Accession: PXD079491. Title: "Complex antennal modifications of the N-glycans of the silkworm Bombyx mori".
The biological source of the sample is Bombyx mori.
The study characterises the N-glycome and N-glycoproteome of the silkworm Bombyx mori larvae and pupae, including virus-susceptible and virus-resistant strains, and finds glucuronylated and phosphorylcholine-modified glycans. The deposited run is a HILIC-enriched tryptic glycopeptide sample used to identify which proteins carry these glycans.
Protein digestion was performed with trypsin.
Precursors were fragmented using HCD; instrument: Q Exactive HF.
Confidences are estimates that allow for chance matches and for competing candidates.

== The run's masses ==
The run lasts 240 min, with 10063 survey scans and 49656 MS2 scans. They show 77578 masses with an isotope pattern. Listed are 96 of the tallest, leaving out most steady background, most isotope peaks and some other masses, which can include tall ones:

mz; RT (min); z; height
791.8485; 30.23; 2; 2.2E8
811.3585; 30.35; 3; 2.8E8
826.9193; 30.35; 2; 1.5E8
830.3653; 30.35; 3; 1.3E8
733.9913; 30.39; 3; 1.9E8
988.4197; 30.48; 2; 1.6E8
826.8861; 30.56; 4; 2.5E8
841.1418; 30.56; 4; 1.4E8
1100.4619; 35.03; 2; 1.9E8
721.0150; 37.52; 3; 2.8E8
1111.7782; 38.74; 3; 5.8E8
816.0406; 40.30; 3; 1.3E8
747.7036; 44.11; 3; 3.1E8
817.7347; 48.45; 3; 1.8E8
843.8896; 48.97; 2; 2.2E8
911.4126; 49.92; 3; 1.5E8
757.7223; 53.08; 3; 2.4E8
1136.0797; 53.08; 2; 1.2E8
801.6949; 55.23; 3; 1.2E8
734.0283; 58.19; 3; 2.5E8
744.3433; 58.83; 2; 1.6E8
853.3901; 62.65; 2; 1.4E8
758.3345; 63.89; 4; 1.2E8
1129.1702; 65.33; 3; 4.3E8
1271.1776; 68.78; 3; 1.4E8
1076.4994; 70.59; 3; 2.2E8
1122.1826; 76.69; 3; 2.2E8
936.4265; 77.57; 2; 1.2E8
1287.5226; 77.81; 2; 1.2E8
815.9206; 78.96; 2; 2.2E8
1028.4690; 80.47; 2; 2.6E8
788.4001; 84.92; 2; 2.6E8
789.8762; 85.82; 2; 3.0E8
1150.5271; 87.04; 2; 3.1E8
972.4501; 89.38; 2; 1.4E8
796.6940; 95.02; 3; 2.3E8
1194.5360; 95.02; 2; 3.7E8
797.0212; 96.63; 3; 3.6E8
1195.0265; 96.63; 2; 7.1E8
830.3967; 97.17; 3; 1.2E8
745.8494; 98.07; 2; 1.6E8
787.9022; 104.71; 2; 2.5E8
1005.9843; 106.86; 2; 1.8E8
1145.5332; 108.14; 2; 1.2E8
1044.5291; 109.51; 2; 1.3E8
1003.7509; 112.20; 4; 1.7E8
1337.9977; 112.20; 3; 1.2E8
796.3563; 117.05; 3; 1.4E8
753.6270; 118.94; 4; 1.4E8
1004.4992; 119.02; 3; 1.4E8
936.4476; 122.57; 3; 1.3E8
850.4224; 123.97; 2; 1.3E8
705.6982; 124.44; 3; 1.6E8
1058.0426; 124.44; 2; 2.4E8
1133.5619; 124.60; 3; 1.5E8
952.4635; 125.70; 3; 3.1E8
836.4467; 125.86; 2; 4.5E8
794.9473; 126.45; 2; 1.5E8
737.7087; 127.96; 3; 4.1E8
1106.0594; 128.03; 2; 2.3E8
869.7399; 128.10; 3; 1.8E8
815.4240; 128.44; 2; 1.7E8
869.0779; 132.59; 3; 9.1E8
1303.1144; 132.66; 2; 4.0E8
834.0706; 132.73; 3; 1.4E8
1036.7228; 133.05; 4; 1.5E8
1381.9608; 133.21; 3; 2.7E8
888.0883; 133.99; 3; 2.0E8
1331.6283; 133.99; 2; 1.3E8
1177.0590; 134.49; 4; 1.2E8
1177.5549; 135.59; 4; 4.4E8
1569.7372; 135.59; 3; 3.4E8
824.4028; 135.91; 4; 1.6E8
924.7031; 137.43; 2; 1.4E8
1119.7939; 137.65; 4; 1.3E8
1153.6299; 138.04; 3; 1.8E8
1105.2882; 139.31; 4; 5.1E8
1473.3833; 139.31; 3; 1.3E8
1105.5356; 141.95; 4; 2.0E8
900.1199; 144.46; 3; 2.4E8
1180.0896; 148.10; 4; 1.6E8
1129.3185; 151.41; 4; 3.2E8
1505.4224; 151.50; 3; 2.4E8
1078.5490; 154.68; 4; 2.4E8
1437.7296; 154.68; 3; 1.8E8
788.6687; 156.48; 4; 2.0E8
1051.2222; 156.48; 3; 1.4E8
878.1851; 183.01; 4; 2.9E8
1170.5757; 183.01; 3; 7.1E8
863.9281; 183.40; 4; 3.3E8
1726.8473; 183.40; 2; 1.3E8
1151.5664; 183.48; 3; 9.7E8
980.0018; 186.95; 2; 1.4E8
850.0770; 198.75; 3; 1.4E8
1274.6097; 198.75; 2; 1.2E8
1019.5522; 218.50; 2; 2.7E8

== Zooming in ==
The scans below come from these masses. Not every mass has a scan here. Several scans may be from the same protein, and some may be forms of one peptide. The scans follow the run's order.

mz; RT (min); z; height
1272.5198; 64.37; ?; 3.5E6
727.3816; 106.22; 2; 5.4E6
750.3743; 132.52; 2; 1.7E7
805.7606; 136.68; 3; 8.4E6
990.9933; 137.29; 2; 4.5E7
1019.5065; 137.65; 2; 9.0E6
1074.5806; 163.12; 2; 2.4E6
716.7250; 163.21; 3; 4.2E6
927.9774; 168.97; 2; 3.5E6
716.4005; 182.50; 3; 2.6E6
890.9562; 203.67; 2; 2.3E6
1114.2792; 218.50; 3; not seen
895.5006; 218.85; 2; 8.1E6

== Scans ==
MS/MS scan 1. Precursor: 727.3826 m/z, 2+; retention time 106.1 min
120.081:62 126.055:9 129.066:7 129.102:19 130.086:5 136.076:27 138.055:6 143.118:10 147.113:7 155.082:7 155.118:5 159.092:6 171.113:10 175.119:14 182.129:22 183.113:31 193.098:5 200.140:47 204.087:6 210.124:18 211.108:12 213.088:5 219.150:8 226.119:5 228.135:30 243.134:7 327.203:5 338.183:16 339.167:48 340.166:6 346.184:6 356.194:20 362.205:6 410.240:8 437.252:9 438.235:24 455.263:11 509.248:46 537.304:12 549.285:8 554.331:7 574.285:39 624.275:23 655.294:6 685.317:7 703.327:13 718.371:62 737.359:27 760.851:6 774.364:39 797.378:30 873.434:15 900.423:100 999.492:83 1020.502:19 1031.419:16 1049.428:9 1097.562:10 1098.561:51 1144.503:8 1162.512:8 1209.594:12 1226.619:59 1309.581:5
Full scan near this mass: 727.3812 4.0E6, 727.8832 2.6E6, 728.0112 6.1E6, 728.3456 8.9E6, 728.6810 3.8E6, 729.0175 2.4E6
Plausible peptides:
1. QVQVVYIDYGNR (99%)
From: Staphylococcal nuclease domain-containing protein 1 (Tudor-SN, D9N4J4)
Labelled peaks:
900.423 → y7
999.492 → y8
718.371 → prec-H2O 2+
1226.619 → y10
1098.561 → y9
339.167 → b3-NH3
200.140 → a2
509.248 → y4
228.135 → b2
737.359 → y6
136.076 → imm Y
438.235 → b4-NH3
624.275 → y5
356.194 → b3
210.124 → b2-H2O
338.183 → b3-H2O
175.119 → y1
537.304 → b5-NH3
211.108 → b2-NH3
1209.594 → y10-NH3
455.263 → b4
437.252 → b4-H2O
554.331 → b5
346.184 → y3
327.203 → int. VQV
Likely co-fragmented peptide: VASTETDDETIFVAEPDNTK (3+), giving y1 147.113, b2 171.113, y3 362.205, y5 574.285, y6 703.327, y7 774.364, y8 873.434, y9 1020.502, b10 1049.428, b11 1162.512, b12 1309.581

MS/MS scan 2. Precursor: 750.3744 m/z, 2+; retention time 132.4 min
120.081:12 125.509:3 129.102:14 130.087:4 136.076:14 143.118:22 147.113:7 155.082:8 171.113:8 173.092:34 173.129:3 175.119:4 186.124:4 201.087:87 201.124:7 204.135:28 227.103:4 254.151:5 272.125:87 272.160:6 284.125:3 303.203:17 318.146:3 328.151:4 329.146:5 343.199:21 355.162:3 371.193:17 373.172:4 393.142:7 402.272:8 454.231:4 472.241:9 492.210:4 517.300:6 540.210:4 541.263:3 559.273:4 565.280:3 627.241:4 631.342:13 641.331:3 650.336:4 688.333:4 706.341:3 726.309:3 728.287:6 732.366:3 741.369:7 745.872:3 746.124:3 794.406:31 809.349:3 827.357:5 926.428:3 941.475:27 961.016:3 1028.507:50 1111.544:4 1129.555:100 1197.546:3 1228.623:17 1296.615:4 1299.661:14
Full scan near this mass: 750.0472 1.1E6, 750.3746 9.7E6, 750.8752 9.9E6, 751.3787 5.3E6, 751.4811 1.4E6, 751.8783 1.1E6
Plausible peptides:
1. AEAVTSFYNDVVGK (99%)
From: Staphylococcal nuclease domain-containing protein 1 (Tudor-SN, D9N4J4)
Labelled peaks:
1129.555 → y10
201.087 → b2
272.125 → b3
1028.507 → y9
173.092 → a2
794.406 → y7
204.135 → y2
941.475 → y8
143.118 → int. AV-CO
343.199 → a4
371.193 → b4
1228.623 → y11
303.203 → y3
136.076 → imm Y
129.102 → y1-H2O
1299.661 → y12
631.342 → y6
120.081 → imm F
472.241 → b5
171.113 → int. AV
402.272 → y4
741.369 → prec-H2O 2+
147.113 → y1
201.124 → int. VT
393.142 → int. YND
517.300 → y5
272.160 → int. AVT
254.151 → int. AVT-H2O
329.146 → int. NDV
540.210 → int. FYND
130.087 → y1-NH3
688.333 → b7-H2O
186.124 → y2-H2O
1296.615 → b12
1111.544 → y10-H2O
492.210 → int. YNDV
454.231 → b5-H2O
650.336 → y12 2+
559.273 → b6
173.129 → int. VT-CO
541.263 → b6-H2O
565.280 → y10 2+
1197.546 → b11
706.341 → b7
641.331 → y12-H2O 2+

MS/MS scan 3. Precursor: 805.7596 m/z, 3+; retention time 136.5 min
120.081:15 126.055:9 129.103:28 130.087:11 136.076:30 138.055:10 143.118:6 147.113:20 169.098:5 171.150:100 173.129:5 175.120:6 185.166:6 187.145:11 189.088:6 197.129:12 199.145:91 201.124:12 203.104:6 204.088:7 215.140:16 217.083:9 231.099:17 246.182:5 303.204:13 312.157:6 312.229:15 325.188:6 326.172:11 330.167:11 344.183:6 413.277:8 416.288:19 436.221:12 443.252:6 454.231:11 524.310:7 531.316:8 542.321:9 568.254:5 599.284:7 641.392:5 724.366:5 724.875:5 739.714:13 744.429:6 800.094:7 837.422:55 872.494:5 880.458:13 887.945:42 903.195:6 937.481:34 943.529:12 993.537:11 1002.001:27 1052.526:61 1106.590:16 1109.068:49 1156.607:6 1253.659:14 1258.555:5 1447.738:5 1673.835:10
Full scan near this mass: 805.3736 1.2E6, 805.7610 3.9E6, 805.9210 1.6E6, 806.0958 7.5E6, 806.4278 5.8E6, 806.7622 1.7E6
Plausible peptides:
1. VVITEVTPEGHFYAQNVDLGVK (99%)
From: Staphylococcal nuclease domain-containing protein 1 (Tudor-SN, D9N4J4)
Labelled peaks:
171.150 → a2
199.145 → b2
1052.526 → y19 2+
837.422 → y15 2+
1109.068 → y20 2+
887.945 → y16 2+
937.481 → y17 2+
136.076 → imm Y
129.103 → y1-H2O
1002.001 → y18 2+
147.113 → y1
416.288 → y4
231.099 → int. TE
215.140 → int. IT
1106.590 → y10
120.081 → imm F
312.229 → b3
1253.659 → y11
739.714 → y20 3+
303.204 → y3
197.129 → int. IT-H2O
201.124 → int. VT
943.529 → y9
187.145 → int. IT-CO
130.087 → y1-NH3
330.167 → int. TEV
326.172 → int. ITE-H2O
1673.835 → y15
542.321 → b5
413.277 → b4
531.316 → y5
524.310 → b5-H2O
744.429 → y7
203.104 → int. TE-CO
312.157 → int. TEV-H2O
344.183 → int. ITE
443.252 → int. VITE
872.494 → y8
568.254 → int. PEGHF
641.392 → b6
173.129 → int. VT-CO
1447.738 → y13
246.182 → y2

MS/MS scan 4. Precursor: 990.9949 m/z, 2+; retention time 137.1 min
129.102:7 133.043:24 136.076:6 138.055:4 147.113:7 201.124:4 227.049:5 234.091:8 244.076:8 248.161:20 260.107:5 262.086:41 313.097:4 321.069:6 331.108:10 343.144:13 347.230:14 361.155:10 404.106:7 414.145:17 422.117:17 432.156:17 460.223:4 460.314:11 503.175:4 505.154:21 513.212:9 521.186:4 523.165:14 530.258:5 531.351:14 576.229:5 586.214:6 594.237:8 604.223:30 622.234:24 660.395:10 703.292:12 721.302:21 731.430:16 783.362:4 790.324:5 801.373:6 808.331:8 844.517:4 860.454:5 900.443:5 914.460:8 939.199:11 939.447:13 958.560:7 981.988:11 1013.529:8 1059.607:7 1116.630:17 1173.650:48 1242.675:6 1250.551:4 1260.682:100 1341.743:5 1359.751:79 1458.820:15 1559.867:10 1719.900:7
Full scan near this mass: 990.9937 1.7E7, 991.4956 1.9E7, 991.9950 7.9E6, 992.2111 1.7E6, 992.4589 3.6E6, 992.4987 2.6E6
Plausible peptides:
1. TC[Carbamidomethyl]C[Carbamidomethyl]TVVSGGTNIAEALVTK (99%)
From: Staphylococcal nuclease domain-containing protein 1 (Tudor-SN, D9N4J4)
Labelled peaks:
1260.682 → y13
1359.751 → y14
1173.650 → y12
262.086 → b2
604.223 → b5-H2O
133.043 → imm C(cam)
622.234 → b5
505.154 → b4-H2O
721.302 → b6
248.161 → y2
422.117 → b3
1116.630 → y11
731.430 → y7
1458.820 → y15
531.351 → y5
347.230 → y3
523.165 → b4
343.144 → int. C[Carbamidomethyl]TV-H2O
703.292 → b6-H2O
460.314 → y4
981.988 → prec-H2O 2+
361.155 → int. C[Carbamidomethyl]TV
1559.867 → y16
660.395 → y6
808.331 → b7
594.237 → a5
234.091 → a2
244.076 → b2-H2O
129.102 → y1-H2O
958.560 → y9
147.113 → y1
1719.900 → y17
1059.607 → y10
404.106 → b3-H2O
1242.675 → y13-H2O
321.069 → int. C[Carbamidomethyl]C[Carbamidomethyl]
790.324 → b7-H2O
860.454 → y17 2+
1341.743 → y14-H2O
844.517 → y8
460.223 → int. C[Carbamidomethyl]TVV
1250.551 → b12
521.186 → int. C[Carbamidomethyl]C[Carbamidomethyl]TV
201.124 → int. TV

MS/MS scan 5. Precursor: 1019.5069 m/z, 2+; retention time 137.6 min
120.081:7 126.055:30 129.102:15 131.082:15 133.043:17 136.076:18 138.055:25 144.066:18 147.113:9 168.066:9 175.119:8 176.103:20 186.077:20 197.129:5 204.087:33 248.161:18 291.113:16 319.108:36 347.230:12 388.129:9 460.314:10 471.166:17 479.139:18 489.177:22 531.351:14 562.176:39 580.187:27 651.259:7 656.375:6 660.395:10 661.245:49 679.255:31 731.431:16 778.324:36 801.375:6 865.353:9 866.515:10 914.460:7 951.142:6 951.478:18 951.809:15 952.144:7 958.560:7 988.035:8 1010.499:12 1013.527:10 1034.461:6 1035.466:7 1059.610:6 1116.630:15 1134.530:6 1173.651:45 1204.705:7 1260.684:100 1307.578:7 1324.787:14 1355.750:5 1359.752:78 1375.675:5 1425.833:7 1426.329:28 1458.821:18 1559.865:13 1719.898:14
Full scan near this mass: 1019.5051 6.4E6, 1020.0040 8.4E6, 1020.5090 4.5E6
Against scan 4, this peptide measures about 57.02 Da heavier. Shared peaks include scan 4's y10, y11, y12, y13, y14, y15, y16 and y17. Moved by the same mass: that scan's b2 to 319.108, b3 to 479.139, b4 to 580.187, b5 to 679.255, b6 to 778.324.
Plausible peptides:
1. [Carbamidomethyl]-TC[Carbamidomethyl]C[Carbamidomethyl]TVVSGGTNIAEALVTK (85%)
From: Staphylococcal nuclease domain-containing protein 1 (Tudor-SN, D9N4J4)
Labelled peaks:
1260.684 → y13
1359.752 → y14
661.245 → b5-H2O
1173.651 → y12
562.176 → b4-H2O
319.108 → b2
778.324 → b6
679.255 → b5
580.187 → b4
479.139 → b3
248.161 → y2
1458.821 → y15
133.043 → imm C(cam)
731.431 → y7
291.113 → a2
131.082 → a1
1116.630 → y11
129.102 → y1-H2O
531.351 → y5
1719.898 → y17
1559.865 → y16
347.230 → y3
1010.499 → prec-H2O 2+
660.395 → y6
460.314 → y4
865.353 → b7
147.113 → y1
1307.578 → b12
651.259 → a5
958.560 → y9
1059.610 → y10

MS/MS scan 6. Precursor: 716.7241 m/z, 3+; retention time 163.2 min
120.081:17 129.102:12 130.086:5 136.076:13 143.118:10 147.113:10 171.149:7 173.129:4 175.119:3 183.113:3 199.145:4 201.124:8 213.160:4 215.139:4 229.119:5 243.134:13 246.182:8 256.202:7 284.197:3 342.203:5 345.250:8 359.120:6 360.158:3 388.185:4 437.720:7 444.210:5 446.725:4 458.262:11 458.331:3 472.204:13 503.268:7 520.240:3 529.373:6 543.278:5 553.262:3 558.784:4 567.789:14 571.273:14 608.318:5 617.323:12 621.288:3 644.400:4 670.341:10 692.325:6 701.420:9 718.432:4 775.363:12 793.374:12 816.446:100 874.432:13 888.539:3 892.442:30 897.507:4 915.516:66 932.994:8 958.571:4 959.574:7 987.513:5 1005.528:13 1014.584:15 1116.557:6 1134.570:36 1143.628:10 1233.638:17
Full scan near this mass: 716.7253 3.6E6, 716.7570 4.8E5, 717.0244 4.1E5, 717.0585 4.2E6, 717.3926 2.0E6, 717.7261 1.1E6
Plausible peptides:
1. DKEFTATVLEVVN[Deamidated]GDALVVK (99%)
From: Staphylococcal nuclease domain-containing protein 1 (Tudor-SN, D9N4J4)
Labelled peaks:
816.446 → y8
915.516 → y9
1134.570 → b10
892.442 → b8
120.081 → imm F
1233.638 → b11
1014.584 → y10
567.789 → b10 2+
243.134 → int. LE
1005.528 → b9
874.432 → b8-H2O
129.102 → y1-H2O
775.363 → b7-H2O
617.323 → b11 2+
793.374 → b7
458.262 → y9 2+
1143.628 → y11
147.113 → y1
701.420 → y7
246.182 → y2
345.250 → y3
201.124 → int. TV
171.149 → int. VV-CO
437.720 → b8-H2O 2+
503.268 → b9 2+
529.373 → y5
692.325 → b6
1116.557 → b10-H2O
359.120 → int. N[Deamidated]GDA
229.119 → int. EV
987.513 → b9-H2O
608.318 → b11-H2O 2+
342.203 → int. VLE
130.086 → y1-NH3
644.400 → y6
173.129 → y3 2+
558.784 → b10-H2O 2+
215.139 → int. LE-CO
199.145 → int. VV
897.507 → y9-H2O
213.160 → int. VL
446.725 → b8 2+
388.185 → b7-H2O 2+
183.113 → int. TV-H2O
520.240 → b4
621.288 → b5
458.331 → y4
284.197 → int. ALV

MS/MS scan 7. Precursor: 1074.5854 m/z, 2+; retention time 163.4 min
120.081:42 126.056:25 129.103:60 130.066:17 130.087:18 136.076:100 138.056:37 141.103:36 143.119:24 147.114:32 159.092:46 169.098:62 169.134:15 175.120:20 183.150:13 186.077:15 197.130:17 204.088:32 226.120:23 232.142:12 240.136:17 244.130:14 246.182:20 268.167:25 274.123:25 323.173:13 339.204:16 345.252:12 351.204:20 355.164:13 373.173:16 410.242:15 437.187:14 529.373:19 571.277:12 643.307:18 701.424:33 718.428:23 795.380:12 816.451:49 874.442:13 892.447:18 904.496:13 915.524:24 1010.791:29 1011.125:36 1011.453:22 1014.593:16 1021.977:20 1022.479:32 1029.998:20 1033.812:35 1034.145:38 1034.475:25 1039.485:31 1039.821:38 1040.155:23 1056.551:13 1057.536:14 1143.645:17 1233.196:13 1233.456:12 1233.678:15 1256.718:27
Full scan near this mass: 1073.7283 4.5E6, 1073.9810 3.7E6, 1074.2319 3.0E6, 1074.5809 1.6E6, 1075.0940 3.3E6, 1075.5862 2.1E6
Same neutral mass as scan 6, at another charge and at about the same time. The peaks in common include that scan's y1, y2, y3, y5, y7, y8, y9 and y10.
Plausible peptides:
1. DKEFTATVLEVVN[Deamidated]GDALVVK (99%)
From: Staphylococcal nuclease domain-containing protein 1 (Tudor-SN, D9N4J4)
Labelled peaks:
129.103 → y1-H2O
816.451 → y8
120.081 → imm F
701.424 → y7
147.114 → y1
1256.718 → y12
915.524 → y9
226.120 → b2-H2O
246.182 → y2
529.373 → y5
130.087 → y1-NH3
892.447 → b8
373.173 → b3
1014.593 → y10
244.130 → b2
874.442 → b8-H2O
355.164 → b3-H2O
345.252 → y3

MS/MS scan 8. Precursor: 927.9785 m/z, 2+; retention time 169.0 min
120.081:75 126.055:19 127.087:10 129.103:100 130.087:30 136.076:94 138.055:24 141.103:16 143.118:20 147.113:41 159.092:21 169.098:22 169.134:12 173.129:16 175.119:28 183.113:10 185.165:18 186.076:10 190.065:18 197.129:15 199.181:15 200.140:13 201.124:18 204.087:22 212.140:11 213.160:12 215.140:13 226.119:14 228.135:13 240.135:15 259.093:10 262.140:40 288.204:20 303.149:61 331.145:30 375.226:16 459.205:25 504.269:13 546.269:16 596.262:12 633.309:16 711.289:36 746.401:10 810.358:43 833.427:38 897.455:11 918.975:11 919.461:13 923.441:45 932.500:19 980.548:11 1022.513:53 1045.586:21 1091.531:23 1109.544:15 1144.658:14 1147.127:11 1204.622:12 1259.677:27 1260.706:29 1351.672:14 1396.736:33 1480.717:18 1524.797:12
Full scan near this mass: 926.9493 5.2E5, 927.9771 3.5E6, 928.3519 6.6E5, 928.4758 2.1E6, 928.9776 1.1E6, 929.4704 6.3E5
Plausible peptides:
1. [Carbamidomethyl]-C[Carbamidomethyl]LQHDVLVSIEEIDK (70%)
From: Staphylococcal nuclease domain-containing protein 1 (Tudor-SN, D9N4J4), if the peptide is right
Labelled peaks:
129.103 → y1-H2O
303.149 → a2
1022.513 → b8
923.441 → b7
810.358 → b6
147.113 → y1
262.140 → y2
833.427 → y7
711.289 → b5
1396.736 → y12
331.145 → b2
130.087 → y1-NH3
1259.677 → y11
459.205 → b3
1091.531 → b9-H2O
1045.586 → y9
932.500 → y8
201.124 → int. SI
1480.717 → b12
190.065 → a1
185.165 → int. VL-CO
546.269 → b9-H2O 2+
633.309 → y5
173.129 → int. SI-CO
375.226 → y3
1109.544 → b9
1144.658 → y10
1351.672 → b11
919.461 → prec-NH3 2+
504.269 → y4
1524.797 → y13
596.262 → b4
213.160 → int. VL
1204.622 → b10-H2O
918.975 → prec-H2O 2+
259.093 → int. EE
183.113 → int. SI-H2O
746.401 → y6

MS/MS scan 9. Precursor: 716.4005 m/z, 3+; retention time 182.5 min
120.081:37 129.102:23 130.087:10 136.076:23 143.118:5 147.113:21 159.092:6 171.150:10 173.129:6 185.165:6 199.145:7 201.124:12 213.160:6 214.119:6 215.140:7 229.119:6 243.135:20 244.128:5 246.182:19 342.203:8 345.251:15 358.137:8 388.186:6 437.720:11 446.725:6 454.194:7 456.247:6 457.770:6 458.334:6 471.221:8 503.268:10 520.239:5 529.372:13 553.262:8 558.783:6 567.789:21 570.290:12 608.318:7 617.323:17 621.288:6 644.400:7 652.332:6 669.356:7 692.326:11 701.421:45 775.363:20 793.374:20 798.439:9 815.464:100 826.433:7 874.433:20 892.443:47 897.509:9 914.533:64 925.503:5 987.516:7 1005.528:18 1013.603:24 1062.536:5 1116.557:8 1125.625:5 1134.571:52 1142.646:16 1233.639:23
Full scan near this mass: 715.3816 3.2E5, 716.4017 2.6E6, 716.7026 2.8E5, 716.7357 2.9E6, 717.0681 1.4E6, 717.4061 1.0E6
Compared with scan 6, this peptide measures about 0.97 Da lighter. Shared peaks include scan 6's y1, y2, y3, y3 2+, y4, y5, y6 and y7. Moved by the same mass, divided by the ion's charge: scan 6's y8 to 815.464, y9 to 914.533, y9 2+ to 457.770, y10 to 1013.603, y11 to 1142.646.
Plausible peptides:
1. DKEFTATVLEVVNGDALVVK (99%)
From: Staphylococcal nuclease domain-containing protein 1 (Tudor-SN, D9N4J4)
Labelled peaks:
815.464 → y8
914.533 → y9
1134.571 → b10
892.443 → b8
701.421 → y7
120.081 → imm F
1013.603 → y10
1233.639 → b11
129.102 → y1-H2O
147.113 → y1
567.789 → b10 2+
243.135 → int. LE
874.433 → b8-H2O
775.363 → b7-H2O
793.374 → b7
246.182 → y2
1005.528 → b9
617.323 → b11 2+
1142.646 → y11
345.251 → y3
529.372 → y5
201.124 → int. TV
437.720 → b8-H2O 2+
692.326 → b6
171.150 → int. VV-CO
130.087 → y1-NH3
503.268 → b9 2+
897.509 → y9-NH3
798.439 → y8-NH3
1116.557 → b10-H2O
358.137 → int. NGDA
342.203 → int. VLE
608.318 → b11-H2O 2+
215.140 → int. LE-CO
644.400 → y6
199.145 → int. VV
987.516 → b9-H2O
213.160 → int. VL
558.783 → b10-H2O 2+
458.334 → y4
185.165 → int. VL-CO
457.770 → y9 2+
229.119 → int. EV
446.725 → b8 2+
173.129 → y3 2+
388.186 → b7-H2O 2+
621.288 → b5
214.119 → int. VN
520.239 → b4
244.128 → b2
1125.625 → y11-NH3

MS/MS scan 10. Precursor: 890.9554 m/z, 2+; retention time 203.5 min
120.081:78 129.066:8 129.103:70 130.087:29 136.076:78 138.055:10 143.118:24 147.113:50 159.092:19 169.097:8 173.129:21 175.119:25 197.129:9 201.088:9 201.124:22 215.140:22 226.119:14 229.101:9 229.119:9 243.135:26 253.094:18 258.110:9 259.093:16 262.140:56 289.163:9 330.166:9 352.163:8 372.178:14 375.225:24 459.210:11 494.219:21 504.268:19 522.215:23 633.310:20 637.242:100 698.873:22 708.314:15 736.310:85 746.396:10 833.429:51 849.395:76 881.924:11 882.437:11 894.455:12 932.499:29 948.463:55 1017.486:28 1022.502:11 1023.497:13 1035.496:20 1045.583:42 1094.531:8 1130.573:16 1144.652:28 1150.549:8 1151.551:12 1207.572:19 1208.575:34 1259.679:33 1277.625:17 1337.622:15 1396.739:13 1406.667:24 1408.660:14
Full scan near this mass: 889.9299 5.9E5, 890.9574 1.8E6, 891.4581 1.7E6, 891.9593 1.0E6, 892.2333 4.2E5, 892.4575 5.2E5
Plausible peptides:
1. C[Pyro-carbamidomethyl]LQHDVLVSIEEIDK (70%)
From: Staphylococcal nuclease domain-containing protein 1 (Tudor-SN, D9N4J4), if the peptide is right
Labelled peaks:
637.242 → b5
736.310 → b6
849.395 → b7
129.103 → y1-H2O
262.140 → y2
948.463 → b8
833.429 → y7
147.113 → y1
1045.583 → y9
1259.679 → y11
130.087 → y1-NH3
932.499 → y8
1017.486 → b9-H2O
1144.652 → y10
243.135 → int. IE
1406.667 → b12
375.225 → y3
522.215 → b4
698.873 → y12 2+
201.124 → int. SI
215.140 → int. IE-CO
494.219 → a4
173.129 → int. SI-CO
1035.496 → b9
633.310 → y5
504.268 → y4
253.094 → int. HD
1277.625 → b11
259.093 → int. EE
1130.573 → b10-H2O
708.314 → a6
372.178 → int. IEE
1396.739 → y12
882.437 → prec-NH3 2+
459.210 → int. SIEE
746.396 → y6
330.166 → int. SIE
229.101 → a2
229.119 → int. ID
352.163 → int. HDV

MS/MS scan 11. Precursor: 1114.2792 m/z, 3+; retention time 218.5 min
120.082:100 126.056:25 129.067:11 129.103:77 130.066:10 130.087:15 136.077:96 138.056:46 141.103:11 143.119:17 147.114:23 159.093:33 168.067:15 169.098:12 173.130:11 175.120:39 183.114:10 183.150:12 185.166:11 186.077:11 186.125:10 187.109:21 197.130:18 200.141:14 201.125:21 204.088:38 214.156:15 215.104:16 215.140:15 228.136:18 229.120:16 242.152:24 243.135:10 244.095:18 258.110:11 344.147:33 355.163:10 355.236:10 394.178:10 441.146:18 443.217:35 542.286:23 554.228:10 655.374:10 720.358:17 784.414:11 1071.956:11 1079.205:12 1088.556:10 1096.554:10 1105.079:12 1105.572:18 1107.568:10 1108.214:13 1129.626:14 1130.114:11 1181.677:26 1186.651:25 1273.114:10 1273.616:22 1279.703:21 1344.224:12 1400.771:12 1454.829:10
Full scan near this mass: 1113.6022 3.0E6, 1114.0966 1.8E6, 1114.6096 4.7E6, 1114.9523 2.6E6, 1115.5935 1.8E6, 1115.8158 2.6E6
Plausible peptides:
1. DVEVVLESVNNNNIVGTILHPQGNIAEALLR (90%)
From: Staphylococcal nuclease domain-containing protein 1 (Tudor-SN, D9N4J4)
Labelled peaks:
175.120 → y1
443.217 → b4
344.147 → b3
1181.677 → y11
542.286 → b5
187.109 → a2
215.104 → b2
784.414 → b7
655.374 → b6

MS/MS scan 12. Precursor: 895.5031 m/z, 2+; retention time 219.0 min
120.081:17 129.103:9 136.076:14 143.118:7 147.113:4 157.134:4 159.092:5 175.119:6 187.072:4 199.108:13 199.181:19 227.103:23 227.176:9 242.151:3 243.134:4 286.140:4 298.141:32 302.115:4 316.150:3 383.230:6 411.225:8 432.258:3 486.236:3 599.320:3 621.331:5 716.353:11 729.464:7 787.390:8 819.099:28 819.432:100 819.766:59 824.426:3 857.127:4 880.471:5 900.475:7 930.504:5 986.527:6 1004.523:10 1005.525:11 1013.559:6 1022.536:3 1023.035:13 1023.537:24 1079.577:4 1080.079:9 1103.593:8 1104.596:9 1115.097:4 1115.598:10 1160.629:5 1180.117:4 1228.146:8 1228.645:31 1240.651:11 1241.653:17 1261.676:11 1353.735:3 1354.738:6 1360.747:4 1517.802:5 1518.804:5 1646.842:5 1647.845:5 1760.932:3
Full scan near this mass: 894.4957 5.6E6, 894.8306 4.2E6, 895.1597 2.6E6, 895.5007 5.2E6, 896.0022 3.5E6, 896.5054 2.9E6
Plausible peptides:
1. ESVLVTFLLAGINC[Carbamidomethyl]PR via the M+1 peak (99%)
From: Staphylococcal nuclease domain-containing protein 1 (Tudor-SN, D9N4J4)
Labelled peaks:
298.141 → b3-H2O
120.081 → imm F
716.353 → y6
1261.676 → y11
787.390 → y7
411.225 → b4-H2O
900.475 → y8
1013.559 → y9
175.119 → y1
1518.804 → b14 isotope
1517.802 → b14
1160.629 → y10
1360.747 → y12
316.150 → b3

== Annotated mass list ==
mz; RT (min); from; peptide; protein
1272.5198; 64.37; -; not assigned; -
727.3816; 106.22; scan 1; QVQVVYIDYGNR; Tudor-SN
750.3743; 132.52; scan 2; AEAVTSFYNDVVGK; Tudor-SN
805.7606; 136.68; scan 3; VVITEVTPEGHFYAQNVDLGVK; Tudor-SN
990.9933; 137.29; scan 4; TC[Carbamidomethyl]C[Carbamidomethyl]TVVSGGTNIAEALVTK; Tudor-SN
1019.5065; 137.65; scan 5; [Carbamidomethyl]-TC[Carbamidomethyl]C[Carbamidomethyl]TVVSGGTNIAEALVTK; Tudor-SN
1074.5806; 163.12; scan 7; DKEFTATVLEVVN[Deamidated]GDALVVK; Tudor-SN
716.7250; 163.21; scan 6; DKEFTATVLEVVN[Deamidated]GDALVVK; Tudor-SN
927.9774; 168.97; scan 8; [Carbamidomethyl]-C[Carbamidomethyl]LQHDVLVSIEEIDK (uncertain); Tudor-SN, if the peptide is right
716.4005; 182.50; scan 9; DKEFTATVLEVVNGDALVVK; Tudor-SN
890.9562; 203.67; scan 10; C[Pyro-carbamidomethyl]LQHDVLVSIEEIDK (uncertain); Tudor-SN, if the peptide is right
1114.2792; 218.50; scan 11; DVEVVLESVNNNNIVGTILHPQGNIAEALLR; Tudor-SN
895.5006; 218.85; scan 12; ESVLVTFLLAGINC[Carbamidomethyl]PR via the M+1 peak; Tudor-SN

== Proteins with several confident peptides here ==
- Scans 1, 2, 3, 4, 5, 6, 7, 9, 11 and 12: 7 peptides of Staphylococcal nuclease domain-containing protein 1 (Tudor-SN, D9N4J4). These scans cover residues 245-275, 319-338, 417-435, 524-539, 665-686, 739-750 and 790-803 of its 888 residues. Scans 8 and 10 may belong here too.